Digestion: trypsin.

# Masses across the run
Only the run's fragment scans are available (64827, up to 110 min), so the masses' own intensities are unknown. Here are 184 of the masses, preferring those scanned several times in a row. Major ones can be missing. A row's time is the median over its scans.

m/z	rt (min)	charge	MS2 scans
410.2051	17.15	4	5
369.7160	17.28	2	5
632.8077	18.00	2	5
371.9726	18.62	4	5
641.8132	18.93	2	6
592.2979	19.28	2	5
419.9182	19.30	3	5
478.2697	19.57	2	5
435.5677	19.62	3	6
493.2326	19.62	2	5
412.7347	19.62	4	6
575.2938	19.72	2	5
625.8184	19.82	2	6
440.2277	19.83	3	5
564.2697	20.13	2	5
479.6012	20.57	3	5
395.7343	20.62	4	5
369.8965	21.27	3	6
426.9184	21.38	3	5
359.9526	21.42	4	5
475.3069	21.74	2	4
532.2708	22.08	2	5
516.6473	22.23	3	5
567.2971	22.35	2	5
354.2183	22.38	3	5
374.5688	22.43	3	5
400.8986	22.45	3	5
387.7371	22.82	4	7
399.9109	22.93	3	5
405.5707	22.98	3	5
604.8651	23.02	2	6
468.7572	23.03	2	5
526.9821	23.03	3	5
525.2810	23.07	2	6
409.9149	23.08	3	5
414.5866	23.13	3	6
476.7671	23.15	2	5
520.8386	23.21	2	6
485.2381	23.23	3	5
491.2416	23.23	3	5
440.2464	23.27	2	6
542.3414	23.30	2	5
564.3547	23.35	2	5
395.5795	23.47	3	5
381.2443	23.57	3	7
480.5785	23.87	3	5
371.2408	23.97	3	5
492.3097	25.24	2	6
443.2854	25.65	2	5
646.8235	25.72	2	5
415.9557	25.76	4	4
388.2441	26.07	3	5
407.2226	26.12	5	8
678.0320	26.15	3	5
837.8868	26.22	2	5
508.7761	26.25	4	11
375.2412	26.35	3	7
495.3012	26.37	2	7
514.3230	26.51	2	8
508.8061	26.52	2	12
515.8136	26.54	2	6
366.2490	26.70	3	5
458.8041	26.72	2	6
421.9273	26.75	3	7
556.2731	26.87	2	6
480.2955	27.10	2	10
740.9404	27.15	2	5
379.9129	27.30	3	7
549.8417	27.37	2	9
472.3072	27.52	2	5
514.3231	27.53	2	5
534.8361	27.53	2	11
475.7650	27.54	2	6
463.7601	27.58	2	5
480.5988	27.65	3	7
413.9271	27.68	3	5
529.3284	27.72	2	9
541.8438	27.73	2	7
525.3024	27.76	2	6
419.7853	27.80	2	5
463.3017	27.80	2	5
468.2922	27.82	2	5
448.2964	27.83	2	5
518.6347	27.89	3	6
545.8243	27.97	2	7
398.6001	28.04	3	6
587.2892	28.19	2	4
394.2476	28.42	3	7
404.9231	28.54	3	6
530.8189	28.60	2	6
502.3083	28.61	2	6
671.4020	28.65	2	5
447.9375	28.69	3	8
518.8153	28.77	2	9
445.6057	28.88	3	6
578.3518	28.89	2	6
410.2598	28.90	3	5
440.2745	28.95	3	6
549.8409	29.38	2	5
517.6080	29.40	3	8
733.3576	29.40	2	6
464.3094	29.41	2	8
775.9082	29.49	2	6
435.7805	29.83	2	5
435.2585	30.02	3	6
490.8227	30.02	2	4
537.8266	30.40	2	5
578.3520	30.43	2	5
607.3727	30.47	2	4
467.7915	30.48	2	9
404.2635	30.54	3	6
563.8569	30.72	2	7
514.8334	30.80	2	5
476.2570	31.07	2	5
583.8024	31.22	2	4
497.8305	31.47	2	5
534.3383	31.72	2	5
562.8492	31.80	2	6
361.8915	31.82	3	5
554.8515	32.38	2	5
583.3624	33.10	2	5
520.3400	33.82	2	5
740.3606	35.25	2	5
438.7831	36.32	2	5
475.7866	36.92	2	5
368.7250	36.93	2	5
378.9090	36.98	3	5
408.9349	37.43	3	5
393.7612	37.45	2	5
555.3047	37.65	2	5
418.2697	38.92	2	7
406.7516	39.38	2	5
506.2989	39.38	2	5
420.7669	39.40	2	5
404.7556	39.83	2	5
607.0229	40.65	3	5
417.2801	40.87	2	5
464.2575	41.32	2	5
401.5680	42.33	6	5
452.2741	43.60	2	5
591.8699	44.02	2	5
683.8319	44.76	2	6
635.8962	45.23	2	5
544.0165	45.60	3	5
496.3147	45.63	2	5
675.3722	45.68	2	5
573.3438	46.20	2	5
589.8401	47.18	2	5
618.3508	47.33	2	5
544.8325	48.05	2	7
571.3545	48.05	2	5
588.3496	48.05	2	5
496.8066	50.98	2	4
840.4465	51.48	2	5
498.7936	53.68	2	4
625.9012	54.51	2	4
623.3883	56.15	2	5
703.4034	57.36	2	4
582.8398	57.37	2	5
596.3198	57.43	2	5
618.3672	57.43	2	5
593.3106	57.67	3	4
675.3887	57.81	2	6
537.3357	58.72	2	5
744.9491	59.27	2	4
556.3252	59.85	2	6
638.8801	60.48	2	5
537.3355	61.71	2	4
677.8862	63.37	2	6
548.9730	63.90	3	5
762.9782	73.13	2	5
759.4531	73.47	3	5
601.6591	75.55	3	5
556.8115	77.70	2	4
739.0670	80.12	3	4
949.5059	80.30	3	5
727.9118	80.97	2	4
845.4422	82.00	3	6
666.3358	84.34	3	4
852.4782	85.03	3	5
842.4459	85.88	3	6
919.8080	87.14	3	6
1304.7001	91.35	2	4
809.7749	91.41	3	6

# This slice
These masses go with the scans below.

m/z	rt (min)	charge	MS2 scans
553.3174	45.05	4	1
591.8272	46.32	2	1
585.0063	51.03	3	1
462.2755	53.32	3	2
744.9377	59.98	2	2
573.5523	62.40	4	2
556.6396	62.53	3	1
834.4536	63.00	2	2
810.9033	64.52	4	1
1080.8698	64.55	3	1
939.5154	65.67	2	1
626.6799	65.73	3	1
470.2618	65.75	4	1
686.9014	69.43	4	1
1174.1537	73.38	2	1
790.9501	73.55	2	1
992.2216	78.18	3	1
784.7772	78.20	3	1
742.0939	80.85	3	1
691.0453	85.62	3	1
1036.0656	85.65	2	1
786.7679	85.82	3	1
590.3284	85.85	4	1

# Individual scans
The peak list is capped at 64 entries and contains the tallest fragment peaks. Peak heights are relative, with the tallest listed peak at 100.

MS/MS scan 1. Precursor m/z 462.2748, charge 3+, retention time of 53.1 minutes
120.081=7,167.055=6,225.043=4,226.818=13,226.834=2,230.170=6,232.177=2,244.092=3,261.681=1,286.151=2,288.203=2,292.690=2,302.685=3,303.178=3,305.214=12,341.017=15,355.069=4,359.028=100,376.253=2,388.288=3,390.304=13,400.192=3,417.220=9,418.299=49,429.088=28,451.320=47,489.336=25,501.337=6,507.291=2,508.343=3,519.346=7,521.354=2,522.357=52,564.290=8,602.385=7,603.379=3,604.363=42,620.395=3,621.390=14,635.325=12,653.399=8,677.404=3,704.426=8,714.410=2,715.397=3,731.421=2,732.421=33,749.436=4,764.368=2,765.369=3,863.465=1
Top hit: [+304.2071]-IADQMAK[+304.2071] (0.99)
Explained peaks: 451.320 -> y1+, 522.357 -> y2+, 261.681 -> y2++, 653.399 -> y3+, 418.299 -> b1+, 489.336 -> b2+, 604.363 -> b3+, 732.421 -> b4+, 863.465 -> b5+, 714.410 -> b4-H2O+, 715.397 -> b4-NH3+, 390.304 -> a1+, 704.426 -> a4+, 244.092 -> internal DQ, 305.214 -> whole tag
Likely co-fragmented peptide: [+304.2071]-ITTEAFNQR [z=3] - 303.178 -> y2+, 417.220 -> y3+, 519.346 -> b2+, 564.290 -> y4+, 620.395 -> b3+, 635.325 -> y5+, 749.436 -> b4+, 764.368 -> y6+

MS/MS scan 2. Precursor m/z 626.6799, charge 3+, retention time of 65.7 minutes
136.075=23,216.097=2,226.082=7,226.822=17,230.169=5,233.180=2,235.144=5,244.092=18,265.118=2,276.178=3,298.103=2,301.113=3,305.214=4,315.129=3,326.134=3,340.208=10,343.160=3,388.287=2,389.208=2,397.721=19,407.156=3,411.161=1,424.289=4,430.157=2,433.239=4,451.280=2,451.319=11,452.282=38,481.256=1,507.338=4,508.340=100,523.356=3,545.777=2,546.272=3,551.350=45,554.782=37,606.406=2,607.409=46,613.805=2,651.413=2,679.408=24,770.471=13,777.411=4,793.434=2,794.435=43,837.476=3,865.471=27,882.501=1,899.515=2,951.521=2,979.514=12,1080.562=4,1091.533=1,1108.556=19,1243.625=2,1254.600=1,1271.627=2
Top hit: [+304.2071]-FVQDANEYVGK[+304.2071] (0.99)
Explained peaks: 451.319 -> y1+, 508.340 -> y2+, 607.409 -> y3+, 770.471 -> y4+, 899.515 -> y5+, 452.282 -> b1+, 551.350 -> b2+, 679.408 -> b3+, 794.435 -> b4+, 865.471 -> b5+, 979.514 -> b6+, 1108.556 -> b7+, 1271.627 -> b8+, 777.411 -> b4-NH3+, 1091.533 -> b7-NH3+, 1254.600 -> b8-NH3+, 424.289 -> a1+, 523.356 -> a2+, 651.413 -> a3+, 837.476 -> a5+, 951.521 -> a6+, 1080.562 -> a7+, 1243.625 -> a8+, 216.097 -> internal QD-CO, 244.092 -> internal QD, 301.113 -> internal DAN, 315.129 -> internal QDA, 343.160 -> internal VQD, 407.156 -> internal NEY, 430.157 -> internal DANE, 136.075 -> immonium Y, 305.214 -> whole tag

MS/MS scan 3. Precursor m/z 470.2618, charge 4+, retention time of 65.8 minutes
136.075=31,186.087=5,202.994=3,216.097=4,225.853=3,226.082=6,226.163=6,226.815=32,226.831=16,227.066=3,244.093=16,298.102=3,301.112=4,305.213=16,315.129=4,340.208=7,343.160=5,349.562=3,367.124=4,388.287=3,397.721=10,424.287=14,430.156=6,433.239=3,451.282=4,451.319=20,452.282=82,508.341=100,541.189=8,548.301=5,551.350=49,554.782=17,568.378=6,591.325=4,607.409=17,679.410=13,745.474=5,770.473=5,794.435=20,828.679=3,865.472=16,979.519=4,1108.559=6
The same neutral mass as scan 2, in a different charge state and at about the same time. The peaks in common include scan 2's b4+, b5+, b6+, b7+, y1+, y2+, y3+ and y4+.
Top hit: [+304.2071]-FVQDANEYVGK[+304.2071] (0.99)
Explained peaks: 451.319 -> y1+, 226.163 -> y1++, 508.341 -> y2+, 607.409 -> y3+, 770.473 -> y4+, 452.282 -> b1+, 551.350 -> b2+, 679.410 -> b3+, 794.435 -> b4+, 865.472 -> b5+, 979.519 -> b6+, 1108.559 -> b7+, 424.287 -> a1+, 186.087 -> internal AN, 216.097 -> internal QD-CO, 244.093 -> internal QD, 301.112 -> internal DAN, 315.129 -> internal QDA, 343.160 -> internal VQD, 430.156 -> internal DANE, 136.075 -> immonium Y, 305.213 -> whole tag

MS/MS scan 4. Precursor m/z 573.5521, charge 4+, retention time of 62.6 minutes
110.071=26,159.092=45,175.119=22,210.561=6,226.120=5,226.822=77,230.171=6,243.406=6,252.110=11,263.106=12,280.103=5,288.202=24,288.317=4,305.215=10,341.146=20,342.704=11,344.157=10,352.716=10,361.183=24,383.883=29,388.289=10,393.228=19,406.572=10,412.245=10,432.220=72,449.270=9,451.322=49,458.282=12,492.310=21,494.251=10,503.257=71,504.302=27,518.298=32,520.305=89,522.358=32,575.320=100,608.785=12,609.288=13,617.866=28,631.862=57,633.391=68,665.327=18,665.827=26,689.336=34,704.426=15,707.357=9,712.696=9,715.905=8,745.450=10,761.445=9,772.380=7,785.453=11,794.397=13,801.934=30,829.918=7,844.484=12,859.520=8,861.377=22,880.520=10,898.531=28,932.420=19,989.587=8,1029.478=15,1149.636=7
Top hit: [+304.2071]-LEHTLHNLPAGDWAAGER (0.99)
Explained peaks: 175.119 -> y1+, 361.183 -> y3+, 432.220 -> y4+, 503.257 -> y5+, 689.336 -> y6+, 861.377 -> y8+, 932.420 -> y9+, 1029.478 -> y10+, 342.704 -> b3++, 785.453 -> b4+, 393.228 -> b4++, 898.531 -> b5+, 518.298 -> b6++, 1149.636 -> b7+, 575.320 -> b7++, 383.883 -> b7+++, 631.862 -> b8++, 715.905 -> b10++, 801.934 -> b12++, 344.157 -> y3-NH3+, 880.520 -> b5-H2O+, 226.120 -> internal PAG, 252.110 -> internal HN, 341.146 -> internal PAGD, 110.071 -> immonium H, 159.092 -> immonium W, 305.215 -> whole tag

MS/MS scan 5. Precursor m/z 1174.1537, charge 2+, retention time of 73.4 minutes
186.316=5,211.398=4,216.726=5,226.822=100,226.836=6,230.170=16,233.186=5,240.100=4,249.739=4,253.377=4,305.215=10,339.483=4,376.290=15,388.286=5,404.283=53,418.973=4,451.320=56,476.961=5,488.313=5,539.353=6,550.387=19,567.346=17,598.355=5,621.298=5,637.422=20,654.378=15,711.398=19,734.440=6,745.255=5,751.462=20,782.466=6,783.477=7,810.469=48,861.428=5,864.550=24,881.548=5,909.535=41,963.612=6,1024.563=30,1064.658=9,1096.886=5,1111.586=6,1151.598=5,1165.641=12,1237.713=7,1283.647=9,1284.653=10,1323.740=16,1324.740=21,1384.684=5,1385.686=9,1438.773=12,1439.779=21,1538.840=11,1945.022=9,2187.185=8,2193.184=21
Top hit: [+304.2071]-VYSGVVN[+0.9840]SGDTVLNSVK[+304.2071] (0.99)
Explained peaks: 451.320 -> y1+, 550.387 -> y2+, 637.422 -> y3+, 751.462 -> y4+, 864.550 -> y5+, 963.612 -> y6+, 1064.658 -> y7+, 1323.740 -> y10+, 1438.773 -> y11+, 404.283 -> b1+, 567.346 -> b2+, 654.378 -> b3+, 711.398 -> b4+, 810.469 -> b5+, 909.535 -> b6+, 1024.563 -> b7+, 1111.586 -> b8+, 1283.647 -> b10+, 1384.684 -> b11+, 734.440 -> y4-NH3+, 1151.598 -> b9-NH3+, 376.290 -> a1+, 539.353 -> a2+, 1165.641 -> precursor-NH3++, 305.215 -> whole tag, 1284.653 -> b10+ 13C, 1324.740 -> y10+ 13C

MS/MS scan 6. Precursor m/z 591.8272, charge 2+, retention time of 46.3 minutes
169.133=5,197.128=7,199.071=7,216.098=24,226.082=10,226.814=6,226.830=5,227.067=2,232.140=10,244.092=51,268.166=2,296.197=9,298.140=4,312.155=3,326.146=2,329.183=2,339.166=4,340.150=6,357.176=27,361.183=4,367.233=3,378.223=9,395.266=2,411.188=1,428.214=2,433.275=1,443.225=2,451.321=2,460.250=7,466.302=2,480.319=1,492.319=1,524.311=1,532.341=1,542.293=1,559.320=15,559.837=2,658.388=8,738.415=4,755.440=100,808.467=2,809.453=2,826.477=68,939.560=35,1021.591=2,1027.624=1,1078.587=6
Top hit: NEIAPVVVEGR (0.99)
Explained peaks: 232.140 -> y2+, 361.183 -> y3+, 460.250 -> y4+, 559.320 -> y5+, 658.388 -> y6+, 755.440 -> y7+, 378.223 -> y7++, 826.477 -> y8+, 939.560 -> y9+, 244.092 -> b2+, 357.176 -> b3+, 428.214 -> b4+, 443.225 -> y4-NH3+, 542.293 -> y5-NH3+, 738.415 -> y7-NH3+, 808.467 -> y8-H2O+, 809.453 -> y8-NH3+, 226.082 -> b2-H2O+, 227.067 -> b2-NH3+, 339.166 -> b3-H2O+, 340.150 -> b3-NH3+, 411.188 -> b4-NH3+, 216.098 -> a2+, 329.183 -> a3+, 169.133 -> internal PV-CO, 197.128 -> internal PV, 268.166 -> internal APV, 296.197 -> internal PVV, 367.233 -> internal APVV, 395.266 -> internal PVVV, 524.311 -> internal PVVVE

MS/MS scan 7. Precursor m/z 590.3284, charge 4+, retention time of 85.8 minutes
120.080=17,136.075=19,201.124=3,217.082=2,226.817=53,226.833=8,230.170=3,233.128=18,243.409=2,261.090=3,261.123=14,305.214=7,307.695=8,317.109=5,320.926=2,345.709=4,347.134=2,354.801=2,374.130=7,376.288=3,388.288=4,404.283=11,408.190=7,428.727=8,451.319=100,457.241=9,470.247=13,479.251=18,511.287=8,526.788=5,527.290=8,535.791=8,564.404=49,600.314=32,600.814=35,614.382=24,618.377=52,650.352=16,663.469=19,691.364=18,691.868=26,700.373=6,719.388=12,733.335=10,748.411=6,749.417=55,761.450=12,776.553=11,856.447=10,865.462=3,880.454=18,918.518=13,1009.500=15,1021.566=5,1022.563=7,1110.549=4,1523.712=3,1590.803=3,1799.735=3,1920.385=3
Top hit: [+304.2071]-VVDMMETGSNDVLVIK[+304.2071] (0.65); alternatively [+304.2071]-VVDMMETGSNDVIVIK[+304.2071] (0.35)
Leucine and isoleucine cannot be told apart here.
Explained peaks, assuming the first: 451.319 -> y1+, 564.404 -> y2+, 663.469 -> y3+, 776.553 -> y4+, 404.283 -> b1+, 618.377 -> b3+, 749.417 -> b4+, 880.454 -> b5+, 1009.500 -> b6+, 1110.549 -> b7+, 376.288 -> a1+, 317.109 -> internal SND, 374.130 -> internal GSND, 305.214 -> whole tag
Likely co-fragmented peptide: [+304.2071]-AIDDHTLEVTLSEPVPYFYK[+304.2071] [z=5] - 614.382 -> y2+, 719.388 -> b4+, 761.450 -> y3+, 856.447 -> b5+, 1021.566 -> y5+

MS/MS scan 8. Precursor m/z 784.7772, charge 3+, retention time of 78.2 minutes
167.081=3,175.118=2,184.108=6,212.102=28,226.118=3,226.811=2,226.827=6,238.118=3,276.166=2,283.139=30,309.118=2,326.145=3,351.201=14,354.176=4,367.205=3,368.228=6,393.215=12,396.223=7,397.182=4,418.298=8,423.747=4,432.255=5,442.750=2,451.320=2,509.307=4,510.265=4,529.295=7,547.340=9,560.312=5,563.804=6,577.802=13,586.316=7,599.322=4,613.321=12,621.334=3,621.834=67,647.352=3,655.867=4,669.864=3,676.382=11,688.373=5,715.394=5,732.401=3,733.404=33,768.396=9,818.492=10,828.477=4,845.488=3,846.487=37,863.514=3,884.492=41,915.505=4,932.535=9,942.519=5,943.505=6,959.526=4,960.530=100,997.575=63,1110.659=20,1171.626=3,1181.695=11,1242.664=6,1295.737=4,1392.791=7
Top hit: [+304.2071]-LEEGLNPNAILVPQQGVTR (0.99)
Explained peaks: 175.118 -> y1+, 276.166 -> y2+, 432.255 -> y4+, 560.312 -> y5+, 688.373 -> y6+, 393.215 -> y7++, 884.492 -> y8+, 442.750 -> y8++, 997.575 -> y9+, 1110.659 -> y10+, 1181.695 -> y11+, 1295.737 -> y12+, 1392.791 -> y13+, 418.298 -> b1+, 547.340 -> b2+, 676.382 -> b3+, 733.404 -> b4+, 846.487 -> b5+, 960.530 -> b6+, 1171.626 -> b8+, 1242.664 -> b9+, 768.396 -> y7-NH3+, 715.394 -> b4-H2O+, 828.477 -> b5-H2O+, 942.519 -> b6-H2O+, 943.505 -> b6-NH3+, 818.492 -> a5+, 932.535 -> a6+, 184.108 -> internal NP-CO, 212.102 -> internal NP, 226.118 -> internal PQ, 283.139 -> internal PNA, 326.145 -> internal NPN, 354.176 -> internal PQQ, 396.223 -> internal PNAI, 397.182 -> internal NPNA, 509.307 -> internal PNAIL, 510.265 -> internal PQQGV

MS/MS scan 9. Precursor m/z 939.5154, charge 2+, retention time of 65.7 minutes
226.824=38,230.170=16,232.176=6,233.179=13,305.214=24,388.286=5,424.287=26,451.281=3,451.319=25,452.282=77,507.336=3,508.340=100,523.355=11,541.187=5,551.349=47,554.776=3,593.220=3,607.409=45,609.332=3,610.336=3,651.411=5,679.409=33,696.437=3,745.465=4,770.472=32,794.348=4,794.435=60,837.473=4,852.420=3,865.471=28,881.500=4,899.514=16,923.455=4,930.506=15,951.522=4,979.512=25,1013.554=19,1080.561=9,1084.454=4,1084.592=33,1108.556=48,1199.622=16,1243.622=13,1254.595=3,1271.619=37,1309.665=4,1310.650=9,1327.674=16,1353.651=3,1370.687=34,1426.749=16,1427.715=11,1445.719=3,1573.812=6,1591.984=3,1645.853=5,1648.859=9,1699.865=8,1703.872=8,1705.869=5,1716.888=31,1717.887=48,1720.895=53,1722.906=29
Same neutral mass as scan 2, at another charge and at about the same time. Recurring here: that scan's b6+, b7+, b8+, y1+, y2+, y3+, y4+ and y5+.
Top hit: [+304.2071]-FVQDANEYVGK[+304.2071] (0.99)
Explained peaks: 451.319 -> y1+, 508.340 -> y2+, 607.409 -> y3+, 770.472 -> y4+, 899.514 -> y5+, 1013.554 -> y6+, 1084.592 -> y7+, 1199.622 -> y8+, 1327.674 -> y9+, 1426.749 -> y10+, 452.282 -> b1+, 551.349 -> b2+, 679.409 -> b3+, 794.435 -> b4+, 865.471 -> b5+, 979.512 -> b6+, 1108.556 -> b7+, 1271.619 -> b8+, 1370.687 -> b9+, 1427.715 -> b10+, 881.500 -> y5-H2O+, 1309.665 -> y9-H2O+, 1310.650 -> y9-NH3+, 1254.595 -> b8-NH3+, 1353.651 -> b9-NH3+, 424.287 -> a1+, 523.355 -> a2+, 651.411 -> a3+, 837.473 -> a5+, 951.522 -> a6+, 1080.561 -> a7+, 1243.622 -> a8+, 930.506 -> precursor-H2O++, 305.214 -> whole tag

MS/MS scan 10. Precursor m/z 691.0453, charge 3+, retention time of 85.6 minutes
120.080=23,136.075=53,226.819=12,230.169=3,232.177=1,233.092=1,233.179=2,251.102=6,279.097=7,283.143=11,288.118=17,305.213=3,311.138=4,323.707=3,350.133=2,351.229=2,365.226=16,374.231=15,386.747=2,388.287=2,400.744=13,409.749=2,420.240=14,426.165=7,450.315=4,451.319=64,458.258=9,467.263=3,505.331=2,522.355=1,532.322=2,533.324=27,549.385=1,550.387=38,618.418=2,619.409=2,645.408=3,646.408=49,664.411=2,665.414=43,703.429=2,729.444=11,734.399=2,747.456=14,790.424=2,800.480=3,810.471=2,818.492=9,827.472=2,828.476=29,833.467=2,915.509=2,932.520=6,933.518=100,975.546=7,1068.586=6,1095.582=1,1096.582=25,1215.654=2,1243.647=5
Top hit: [+304.2071]-DILTADYFYDVK[+304.2071] (0.99)
Explained peaks: 451.319 -> y1+, 550.387 -> y2+, 665.414 -> y3+, 828.476 -> y4+, 975.546 -> y5+, 420.240 -> b1+, 533.324 -> b2+, 646.408 -> b3+, 747.456 -> b4+, 818.492 -> b5+, 933.518 -> b6+, 1096.582 -> b7+, 1243.647 -> b8+, 810.471 -> y4-H2O+, 729.444 -> b4-H2O+, 800.480 -> b5-H2O+, 915.509 -> b6-H2O+, 505.331 -> a2+, 618.418 -> a3+, 1068.586 -> a7+, 1215.654 -> a8+, 251.102 -> internal DY-CO, 279.097 -> internal DY, 283.143 -> internal YF-CO, 288.118 -> internal TAD, 311.138 -> internal YF, 350.133 -> internal ADY, 426.165 -> internal DYF, 120.080 -> immonium F, 136.075 -> immonium Y, 305.213 -> whole tag

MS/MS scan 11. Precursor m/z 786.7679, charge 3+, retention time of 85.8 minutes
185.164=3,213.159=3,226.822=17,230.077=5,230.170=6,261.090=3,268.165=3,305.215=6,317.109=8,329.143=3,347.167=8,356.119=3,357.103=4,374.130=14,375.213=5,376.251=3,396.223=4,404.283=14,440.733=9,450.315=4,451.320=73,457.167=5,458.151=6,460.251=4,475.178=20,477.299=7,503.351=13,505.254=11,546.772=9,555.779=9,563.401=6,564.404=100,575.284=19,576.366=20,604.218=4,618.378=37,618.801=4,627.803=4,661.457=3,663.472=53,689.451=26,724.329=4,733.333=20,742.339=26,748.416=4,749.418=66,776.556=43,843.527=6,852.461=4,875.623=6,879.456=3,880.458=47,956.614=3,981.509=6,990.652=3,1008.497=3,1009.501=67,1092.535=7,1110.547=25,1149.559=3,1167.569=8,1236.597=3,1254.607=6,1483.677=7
Top hit: [+304.2071]-VVDMMETGSNDVLVIK[+304.2071] (0.65); alternatively [+304.2071]-VVDMMETGSNDVIVIK[+304.2071] (0.35)
Leucine and isoleucine cannot be told apart here.
Explained peaks, assuming the first: 451.320 -> y1+, 564.404 -> y2+, 663.472 -> y3+, 776.556 -> y4+, 875.623 -> y5+, 990.652 -> y6+, 404.283 -> b1+, 503.351 -> b2+, 618.378 -> b3+, 749.418 -> b4+, 880.458 -> b5+, 1009.501 -> b6+, 1110.547 -> b7+, 1167.569 -> b8+, 1254.607 -> b9+, 1483.677 -> b11+, 1092.535 -> b7-H2O+, 1149.559 -> b8-H2O+, 1236.597 -> b9-H2O+, 852.461 -> a5+, 981.509 -> a6+, 185.164 -> internal VL-CO, 213.159 -> internal VL, 230.077 -> internal ND, 261.090 -> internal ME, 317.109 -> internal SND, 329.143 -> internal NDV, 374.130 -> internal GSND, 305.215 -> whole tag

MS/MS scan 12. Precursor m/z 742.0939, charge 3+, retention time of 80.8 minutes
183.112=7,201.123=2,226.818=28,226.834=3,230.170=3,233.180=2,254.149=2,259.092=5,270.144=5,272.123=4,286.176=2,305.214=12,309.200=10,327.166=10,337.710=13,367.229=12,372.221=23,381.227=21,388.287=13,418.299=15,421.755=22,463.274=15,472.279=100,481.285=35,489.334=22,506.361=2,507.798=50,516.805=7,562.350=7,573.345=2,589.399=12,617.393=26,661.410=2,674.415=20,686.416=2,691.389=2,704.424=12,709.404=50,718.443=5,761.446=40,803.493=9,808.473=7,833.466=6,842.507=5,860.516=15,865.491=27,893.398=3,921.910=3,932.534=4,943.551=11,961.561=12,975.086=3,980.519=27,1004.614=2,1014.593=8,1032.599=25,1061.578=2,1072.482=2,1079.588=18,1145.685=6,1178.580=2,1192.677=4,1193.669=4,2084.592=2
Top hit: [+304.2071]-LAQGSVTAIVDGVK[+304.2071]EE (0.99)
Explained peaks: 709.404 -> y3+, 808.473 -> y4+, 865.491 -> y5+, 980.519 -> y6+, 1079.588 -> y7+, 1192.677 -> y8+, 418.299 -> b1+, 489.334 -> b2+, 617.393 -> b3+, 674.415 -> b4+, 761.446 -> b5+, 860.516 -> b6+, 961.561 -> b7+, 1032.599 -> b8+, 1145.685 -> b9+, 259.092 -> y2-H2O+, 691.389 -> y3-H2O+, 1061.578 -> y7-H2O+, 842.507 -> b6-H2O+, 943.551 -> b7-H2O+, 1014.593 -> b8-H2O+, 589.399 -> a3+, 183.112 -> internal VT-H2O, 201.123 -> internal VT, 272.123 -> internal VDG, 286.176 -> internal TAI, 562.350 -> internal K[+304.2071]E, 704.424 -> internal DGVK[+304.2071], 718.443 -> internal GVK[+304.2071]E, 305.214 -> whole tag

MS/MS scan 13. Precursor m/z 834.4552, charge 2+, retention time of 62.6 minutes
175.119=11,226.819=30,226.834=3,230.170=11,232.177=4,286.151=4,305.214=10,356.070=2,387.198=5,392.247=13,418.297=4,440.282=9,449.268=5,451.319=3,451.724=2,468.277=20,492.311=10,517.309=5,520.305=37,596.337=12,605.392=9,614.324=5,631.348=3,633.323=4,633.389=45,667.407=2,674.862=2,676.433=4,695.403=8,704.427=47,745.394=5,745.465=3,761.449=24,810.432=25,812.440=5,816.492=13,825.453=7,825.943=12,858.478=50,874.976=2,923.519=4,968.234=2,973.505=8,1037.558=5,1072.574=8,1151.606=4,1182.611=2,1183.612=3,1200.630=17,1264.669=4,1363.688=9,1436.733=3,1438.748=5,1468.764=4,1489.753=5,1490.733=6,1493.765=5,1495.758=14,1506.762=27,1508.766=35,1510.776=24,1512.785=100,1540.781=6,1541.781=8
Top hit: [+304.2071]-YQVDINNLTQR (0.99)
Explained peaks: 175.119 -> y1+, 517.309 -> y4+, 631.348 -> y5+, 745.394 -> y6+, 858.478 -> y7+, 973.505 -> y8+, 1072.574 -> y9+, 1200.630 -> y10+, 468.277 -> b1+, 596.337 -> b2+, 695.403 -> b3+, 810.432 -> b4+, 923.519 -> b5+, 1037.558 -> b6+, 1151.606 -> b7+, 286.151 -> y2-NH3+, 387.198 -> y3-NH3+, 614.324 -> y5-NH3+, 1182.611 -> y10-H2O+, 1183.612 -> y10-NH3+, 440.282 -> a1+, 667.407 -> a3+, 825.453 -> precursor-H2O++, 825.943 -> precursor-NH3++, 305.214 -> whole tag

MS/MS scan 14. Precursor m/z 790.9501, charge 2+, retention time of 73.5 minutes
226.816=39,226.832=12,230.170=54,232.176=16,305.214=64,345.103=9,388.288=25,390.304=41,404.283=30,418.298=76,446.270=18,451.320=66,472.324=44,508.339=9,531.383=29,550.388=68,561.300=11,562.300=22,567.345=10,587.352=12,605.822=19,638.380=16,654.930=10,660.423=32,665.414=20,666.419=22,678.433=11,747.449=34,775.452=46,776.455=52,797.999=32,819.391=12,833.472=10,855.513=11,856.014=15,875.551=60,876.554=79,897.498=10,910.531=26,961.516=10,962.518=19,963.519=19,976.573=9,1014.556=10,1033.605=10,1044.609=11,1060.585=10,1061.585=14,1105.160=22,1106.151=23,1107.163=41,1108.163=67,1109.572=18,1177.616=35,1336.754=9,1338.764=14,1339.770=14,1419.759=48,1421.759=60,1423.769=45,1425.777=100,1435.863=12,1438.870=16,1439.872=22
Top hit: [+304.2071]-VYALNEDLIAR (0.90)
Explained peaks: 472.324 -> y4+, 587.352 -> y5+, 1014.556 -> y9+, 1177.616 -> y10+, 404.283 -> b1+, 567.345 -> b2+, 638.380 -> b3+, 1109.572 -> b7+, 305.214 -> whole tag

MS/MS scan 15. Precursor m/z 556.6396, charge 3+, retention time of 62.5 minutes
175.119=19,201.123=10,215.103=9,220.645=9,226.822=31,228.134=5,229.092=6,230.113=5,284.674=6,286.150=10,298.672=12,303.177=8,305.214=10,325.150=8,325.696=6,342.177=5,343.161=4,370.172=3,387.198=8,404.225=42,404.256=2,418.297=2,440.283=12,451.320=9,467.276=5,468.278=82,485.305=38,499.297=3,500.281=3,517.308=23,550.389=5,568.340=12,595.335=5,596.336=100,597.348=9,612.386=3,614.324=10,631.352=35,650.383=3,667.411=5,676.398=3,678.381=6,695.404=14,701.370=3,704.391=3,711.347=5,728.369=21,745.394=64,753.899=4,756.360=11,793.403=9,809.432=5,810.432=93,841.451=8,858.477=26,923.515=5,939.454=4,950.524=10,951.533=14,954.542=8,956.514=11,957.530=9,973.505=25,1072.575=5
The same neutral mass as scan 13, at another charge and at about the same time. The peaks in common include that scan's b5+, y1+, y4+, y5+, y6+, y7+, y8+ and y9+.
Top hit: [+304.2071]-YQVDINNLTQR (0.99)
Explained peaks: 175.119 -> y1+, 303.177 -> y2+, 404.225 -> y3+, 517.308 -> y4+, 631.352 -> y5+, 745.394 -> y6+, 858.477 -> y7+, 973.505 -> y8+, 1072.575 -> y9+, 468.278 -> b1+, 596.336 -> b2+, 695.404 -> b3+, 810.432 -> b4+, 923.515 -> b5+, 286.150 -> y2-NH3+, 387.198 -> y3-NH3+, 499.297 -> y4-H2O+, 500.281 -> y4-NH3+, 614.324 -> y5-NH3+, 728.369 -> y6-NH3+, 841.451 -> y7-NH3+, 678.381 -> b3-NH3+, 793.403 -> b4-NH3+, 440.283 -> a1+, 568.340 -> a2+, 667.411 -> a3+, 215.103 -> internal VD, 228.134 -> internal QV, 229.092 -> internal NN, 230.113 -> internal TQ, 342.177 -> internal INN, 343.161 -> internal QVD, 305.214 -> whole tag

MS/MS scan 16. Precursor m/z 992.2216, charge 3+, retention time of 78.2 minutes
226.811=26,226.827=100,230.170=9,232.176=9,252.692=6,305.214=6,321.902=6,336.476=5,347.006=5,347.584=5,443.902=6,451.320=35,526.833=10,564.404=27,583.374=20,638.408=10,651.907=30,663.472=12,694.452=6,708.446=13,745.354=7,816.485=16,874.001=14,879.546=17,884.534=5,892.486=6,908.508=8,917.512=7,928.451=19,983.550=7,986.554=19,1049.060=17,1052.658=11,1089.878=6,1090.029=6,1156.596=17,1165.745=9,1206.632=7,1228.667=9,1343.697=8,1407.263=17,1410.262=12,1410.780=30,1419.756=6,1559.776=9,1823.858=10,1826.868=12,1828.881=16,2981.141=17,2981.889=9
Top hit: [+304.2071]-SDK[+304.2071]IIHLTDDSFDTDVLK[+304.2071] (0.99)
Explained peaks: 451.320 -> y1+, 564.404 -> y2+, 663.472 -> y3+, 879.546 -> y5+, 1228.667 -> y8+, 1343.697 -> y9+, 1559.776 -> y11+, 1052.658 -> b4+, 526.833 -> b4++, 1165.745 -> b5+, 583.374 -> b5++, 651.907 -> b6++, 708.446 -> b7++, 816.485 -> b9++, 874.001 -> b10++, 917.512 -> b11++, 1156.596 -> b15++, 908.508 -> b11-H2O++, 986.554 -> precursor-NH3+++, 305.214 -> whole tag

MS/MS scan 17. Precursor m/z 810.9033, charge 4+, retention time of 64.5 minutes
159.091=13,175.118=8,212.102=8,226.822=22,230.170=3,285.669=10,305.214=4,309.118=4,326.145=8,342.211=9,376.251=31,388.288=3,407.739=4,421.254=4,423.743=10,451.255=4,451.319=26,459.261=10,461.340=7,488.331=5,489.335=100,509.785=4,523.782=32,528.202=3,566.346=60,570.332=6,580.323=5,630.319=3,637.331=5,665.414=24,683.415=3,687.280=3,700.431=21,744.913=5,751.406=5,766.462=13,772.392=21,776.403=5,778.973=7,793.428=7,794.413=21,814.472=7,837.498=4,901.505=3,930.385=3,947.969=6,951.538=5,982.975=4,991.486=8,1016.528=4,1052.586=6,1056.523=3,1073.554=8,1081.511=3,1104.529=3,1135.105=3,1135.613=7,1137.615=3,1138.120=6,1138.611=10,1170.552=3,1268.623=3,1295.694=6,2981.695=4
Top hit: [+304.2071]-AIPNNSN[+0.9840]GWSGQNYHGWTNATVDK[+304.2071] (0.99)
Explained peaks: 451.319 -> y1+, 566.346 -> y2+, 665.414 -> y3+, 766.462 -> y4+, 837.498 -> y5+, 951.538 -> y6+, 1052.586 -> y7+, 1295.694 -> y9+, 947.969 -> y14++, 991.486 -> y15++, 1170.552 -> y18++, 376.251 -> b1+, 489.335 -> b2+, 700.431 -> b4+, 814.472 -> b5+, 901.505 -> b6+, 1016.528 -> b7+, 1073.554 -> b8+, 982.975 -> y15-NH3++, 1104.529 -> y17-NH3++, 1056.523 -> b8-NH3+, 461.340 -> a2+, 212.102 -> internal PN, 326.145 -> internal PNN, 528.202 -> internal PNNSN[+0.9840], 159.091 -> immonium W, 305.214 -> whole tag

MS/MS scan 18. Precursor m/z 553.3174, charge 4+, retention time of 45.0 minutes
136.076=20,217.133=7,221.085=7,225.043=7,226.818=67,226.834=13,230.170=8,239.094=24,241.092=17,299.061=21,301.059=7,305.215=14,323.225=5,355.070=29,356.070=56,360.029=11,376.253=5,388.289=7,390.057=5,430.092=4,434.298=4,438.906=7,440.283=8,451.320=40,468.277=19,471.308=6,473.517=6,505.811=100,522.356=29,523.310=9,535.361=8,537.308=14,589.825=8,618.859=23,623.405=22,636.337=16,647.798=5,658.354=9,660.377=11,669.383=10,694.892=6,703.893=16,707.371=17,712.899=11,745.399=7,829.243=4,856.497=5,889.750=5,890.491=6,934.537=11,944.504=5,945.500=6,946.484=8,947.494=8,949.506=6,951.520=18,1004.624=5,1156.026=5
Top hit: [+304.2071]-K[+304.2071]SADPETSYTAK[+304.2071] (0.99)
Explained peaks: 451.320 -> y1+, 522.356 -> y2+, 623.405 -> y3+, 505.811 -> b4++, 618.859 -> b6++, 669.383 -> b7++, 712.899 -> b8++, 434.298 -> y1-NH3+, 660.377 -> b7-H2O++, 703.893 -> b8-H2O++, 136.076 -> immonium Y, 305.215 -> whole tag

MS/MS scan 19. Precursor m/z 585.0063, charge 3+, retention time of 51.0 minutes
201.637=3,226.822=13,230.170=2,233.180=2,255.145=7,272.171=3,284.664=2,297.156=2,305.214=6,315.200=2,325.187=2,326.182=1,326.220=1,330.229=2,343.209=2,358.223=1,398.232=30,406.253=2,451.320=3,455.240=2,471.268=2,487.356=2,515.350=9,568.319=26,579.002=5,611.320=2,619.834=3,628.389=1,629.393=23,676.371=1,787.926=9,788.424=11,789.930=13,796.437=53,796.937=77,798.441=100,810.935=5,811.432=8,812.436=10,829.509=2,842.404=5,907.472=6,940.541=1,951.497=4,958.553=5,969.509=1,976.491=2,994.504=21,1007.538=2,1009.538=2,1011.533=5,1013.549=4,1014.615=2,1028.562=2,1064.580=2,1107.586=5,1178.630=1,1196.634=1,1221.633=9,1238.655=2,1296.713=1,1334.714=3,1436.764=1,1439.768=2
Top hit: [+304.2071]-PINISEARPQAPR (0.99)
Explained peaks: 272.171 -> y2+, 343.209 -> y3+, 471.268 -> y4+, 568.319 -> y5+, 284.664 -> y5++, 398.232 -> y7++, 1011.533 -> y9+, 1238.655 -> y11+, 619.834 -> y11++, 676.371 -> y12++, 515.350 -> b2+, 629.393 -> b3+, 829.509 -> b5+, 958.553 -> b6+, 255.145 -> y2-NH3+, 326.182 -> y3-NH3+, 907.472 -> y8-NH3+, 994.504 -> y9-NH3+, 1107.586 -> y10-NH3+, 1221.633 -> y11-NH3+, 611.320 -> y11-NH3++, 1334.714 -> y12-NH3+, 940.541 -> b6-H2O+, 487.356 -> a2+, 579.002 -> precursor-H2O+++, 297.156 -> internal PQA, 305.214 -> whole tag

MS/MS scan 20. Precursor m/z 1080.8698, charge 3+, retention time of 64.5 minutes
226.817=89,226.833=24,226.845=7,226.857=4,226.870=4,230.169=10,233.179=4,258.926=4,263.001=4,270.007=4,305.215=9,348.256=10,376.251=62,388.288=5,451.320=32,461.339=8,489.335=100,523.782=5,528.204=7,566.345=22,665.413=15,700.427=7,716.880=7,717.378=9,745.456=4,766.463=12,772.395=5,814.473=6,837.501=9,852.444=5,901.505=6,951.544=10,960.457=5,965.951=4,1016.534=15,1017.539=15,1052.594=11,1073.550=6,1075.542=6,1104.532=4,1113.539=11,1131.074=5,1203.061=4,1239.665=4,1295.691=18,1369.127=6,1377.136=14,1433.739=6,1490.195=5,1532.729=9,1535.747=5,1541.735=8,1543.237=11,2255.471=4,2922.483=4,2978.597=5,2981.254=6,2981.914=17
Same neutral mass as scan 17, at another charge and at about the same time. The peaks in common include scan 17's y1+, y2+, y3+, y4+, y5+, y6+, y7+ and y9+.
Top hit: [+304.2071]-AIPNNSN[+0.9840]GWSGQNYHGWTNATVDK[+304.2071] (0.90)
Explained peaks: 451.320 -> y1+, 566.345 -> y2+, 665.413 -> y3+, 766.463 -> y4+, 837.501 -> y5+, 951.544 -> y6+, 1052.594 -> y7+, 1295.691 -> y9+, 716.880 -> y10++, 376.251 -> b1+, 489.335 -> b2+, 700.427 -> b4+, 814.473 -> b5+, 901.505 -> b6+, 1016.534 -> b7+, 1073.550 -> b8+, 1104.532 -> y17-NH3++, 348.256 -> a1+, 461.339 -> a2+, 528.204 -> internal PNNSN[+0.9840], 305.215 -> whole tag, 717.378 -> y10++ 13C, 1017.539 -> b7+ 13C

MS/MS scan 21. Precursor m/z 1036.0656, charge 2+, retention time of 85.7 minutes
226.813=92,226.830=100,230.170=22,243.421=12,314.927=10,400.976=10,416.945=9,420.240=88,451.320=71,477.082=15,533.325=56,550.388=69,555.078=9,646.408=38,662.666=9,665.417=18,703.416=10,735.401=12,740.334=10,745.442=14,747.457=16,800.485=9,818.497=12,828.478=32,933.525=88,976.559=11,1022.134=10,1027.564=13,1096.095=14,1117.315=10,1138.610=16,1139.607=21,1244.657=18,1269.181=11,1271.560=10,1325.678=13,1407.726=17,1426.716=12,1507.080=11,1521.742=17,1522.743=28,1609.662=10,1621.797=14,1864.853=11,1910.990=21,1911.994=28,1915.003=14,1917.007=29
Same neutral mass as scan 10, in a different charge state and at about the same time. Recurring here: that scan's b3+, b4+, b5+, b6+, y1+, y2+, y3+ and y4+.
Top hit: [+304.2071]-DILTADYFYDVK[+304.2071] (0.99)
Explained peaks: 451.320 -> y1+, 550.388 -> y2+, 665.417 -> y3+, 828.478 -> y4+, 1138.610 -> y6+, 420.240 -> b1+, 533.325 -> b2+, 646.408 -> b3+, 747.457 -> b4+, 818.497 -> b5+, 933.525 -> b6+, 1521.742 -> b10+, 800.485 -> b5-H2O+, 1139.607 -> y6+ 13C, 1522.743 -> b10+ 13C

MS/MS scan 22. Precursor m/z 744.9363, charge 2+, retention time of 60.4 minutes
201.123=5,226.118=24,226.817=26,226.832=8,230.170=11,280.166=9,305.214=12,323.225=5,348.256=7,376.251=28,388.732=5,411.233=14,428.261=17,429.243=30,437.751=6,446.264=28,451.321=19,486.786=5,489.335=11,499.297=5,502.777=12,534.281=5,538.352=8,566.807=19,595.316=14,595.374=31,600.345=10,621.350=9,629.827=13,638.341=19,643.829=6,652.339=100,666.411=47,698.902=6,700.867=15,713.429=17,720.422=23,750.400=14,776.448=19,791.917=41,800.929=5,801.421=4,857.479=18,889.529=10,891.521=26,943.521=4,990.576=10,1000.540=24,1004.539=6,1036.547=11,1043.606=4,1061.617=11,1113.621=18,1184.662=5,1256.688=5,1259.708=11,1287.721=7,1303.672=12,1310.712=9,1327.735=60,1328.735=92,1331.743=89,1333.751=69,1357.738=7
Top hit: [+304.2071]-ALGTQ[+0.9840]ITAPVGR (0.98)
Explained peaks: 428.261 -> y4+, 499.297 -> y5+, 600.345 -> y6+, 713.429 -> y7+, 943.521 -> y9+, 1000.540 -> y10+, 1113.621 -> y11+, 376.251 -> b1+, 489.335 -> b2+, 776.448 -> b5+, 889.529 -> b6+, 990.576 -> b7+, 1061.617 -> b8+, 411.233 -> y4-NH3+, 1043.606 -> b8-H2O+, 348.256 -> a1+, 305.214 -> whole tag

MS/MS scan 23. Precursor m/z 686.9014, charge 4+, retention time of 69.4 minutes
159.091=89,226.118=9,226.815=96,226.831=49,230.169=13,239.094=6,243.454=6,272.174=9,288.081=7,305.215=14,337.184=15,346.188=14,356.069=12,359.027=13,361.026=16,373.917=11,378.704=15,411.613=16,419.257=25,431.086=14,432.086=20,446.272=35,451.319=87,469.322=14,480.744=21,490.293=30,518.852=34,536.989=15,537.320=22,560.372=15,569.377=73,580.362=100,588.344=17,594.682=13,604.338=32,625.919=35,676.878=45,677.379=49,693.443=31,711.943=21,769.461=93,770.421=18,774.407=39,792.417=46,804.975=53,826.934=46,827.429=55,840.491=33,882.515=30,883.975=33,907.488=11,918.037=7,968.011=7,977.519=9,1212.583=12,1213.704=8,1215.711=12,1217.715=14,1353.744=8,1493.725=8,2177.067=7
Top hit: [+304.2071]-K[+304.2071]VTVTIGDDAATAAEIEK[+304.2071] (0.99)
Explained peaks: 451.319 -> y1+, 580.362 -> y2+, 693.443 -> y3+, 469.322 -> b3++, 518.852 -> b4++, 569.377 -> b5++, 625.919 -> b6++, 711.943 -> b8++, 769.461 -> b9++, 804.975 -> b10++, 840.491 -> b11++, 560.372 -> b5-H2O++, 288.081 -> internal GDD, 305.215 -> whole tag

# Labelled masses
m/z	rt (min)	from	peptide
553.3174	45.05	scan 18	[+304.2071]-K[+304.2071]SADPETSYTAK[+304.2071]
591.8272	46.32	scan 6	NEIAPVVVEGR
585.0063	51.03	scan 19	[+304.2071]-PINISEARPQAPR
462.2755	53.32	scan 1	[+304.2071]-IADQMAK[+304.2071]
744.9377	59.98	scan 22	[+304.2071]-ALGTQ[+0.9840]ITAPVGR
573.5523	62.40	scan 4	[+304.2071]-LEHTLHNLPAGDWAAGER
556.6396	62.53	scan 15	[+304.2071]-YQVDINNLTQR
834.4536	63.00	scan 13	[+304.2071]-YQVDINNLTQR
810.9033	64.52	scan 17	[+304.2071]-AIPNNSN[+0.9840]GWSGQNYHGWTNATVDK[+304.2071]
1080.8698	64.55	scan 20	[+304.2071]-AIPNNSN[+0.9840]GWSGQNYHGWTNATVDK[+304.2071]
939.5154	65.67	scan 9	[+304.2071]-FVQDANEYVGK[+304.2071]
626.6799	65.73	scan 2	[+304.2071]-FVQDANEYVGK[+304.2071]
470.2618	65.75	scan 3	[+304.2071]-FVQDANEYVGK[+304.2071]
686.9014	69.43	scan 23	[+304.2071]-K[+304.2071]VTVTIGDDAATAAEIEK[+304.2071]
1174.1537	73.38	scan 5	[+304.2071]-VYSGVVN[+0.9840]SGDTVLNSVK[+304.2071]
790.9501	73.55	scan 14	[+304.2071]-VYALNEDLIAR
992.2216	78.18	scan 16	[+304.2071]-SDK[+304.2071]IIHLTDDSFDTDVLK[+304.2071]
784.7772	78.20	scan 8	[+304.2071]-LEEGLNPNAILVPQQGVTR
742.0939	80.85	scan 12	[+304.2071]-LAQGSVTAIVDGVK[+304.2071]EE
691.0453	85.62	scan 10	[+304.2071]-DILTADYFYDVK[+304.2071]
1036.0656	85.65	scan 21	[+304.2071]-DILTADYFYDVK[+304.2071]
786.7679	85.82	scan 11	[+304.2071]-VVDMMETGSNDVLVIK[+304.2071] (I or L uncertain)
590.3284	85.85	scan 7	[+304.2071]-VVDMMETGSNDVLVIK[+304.2071] (I or L uncertain)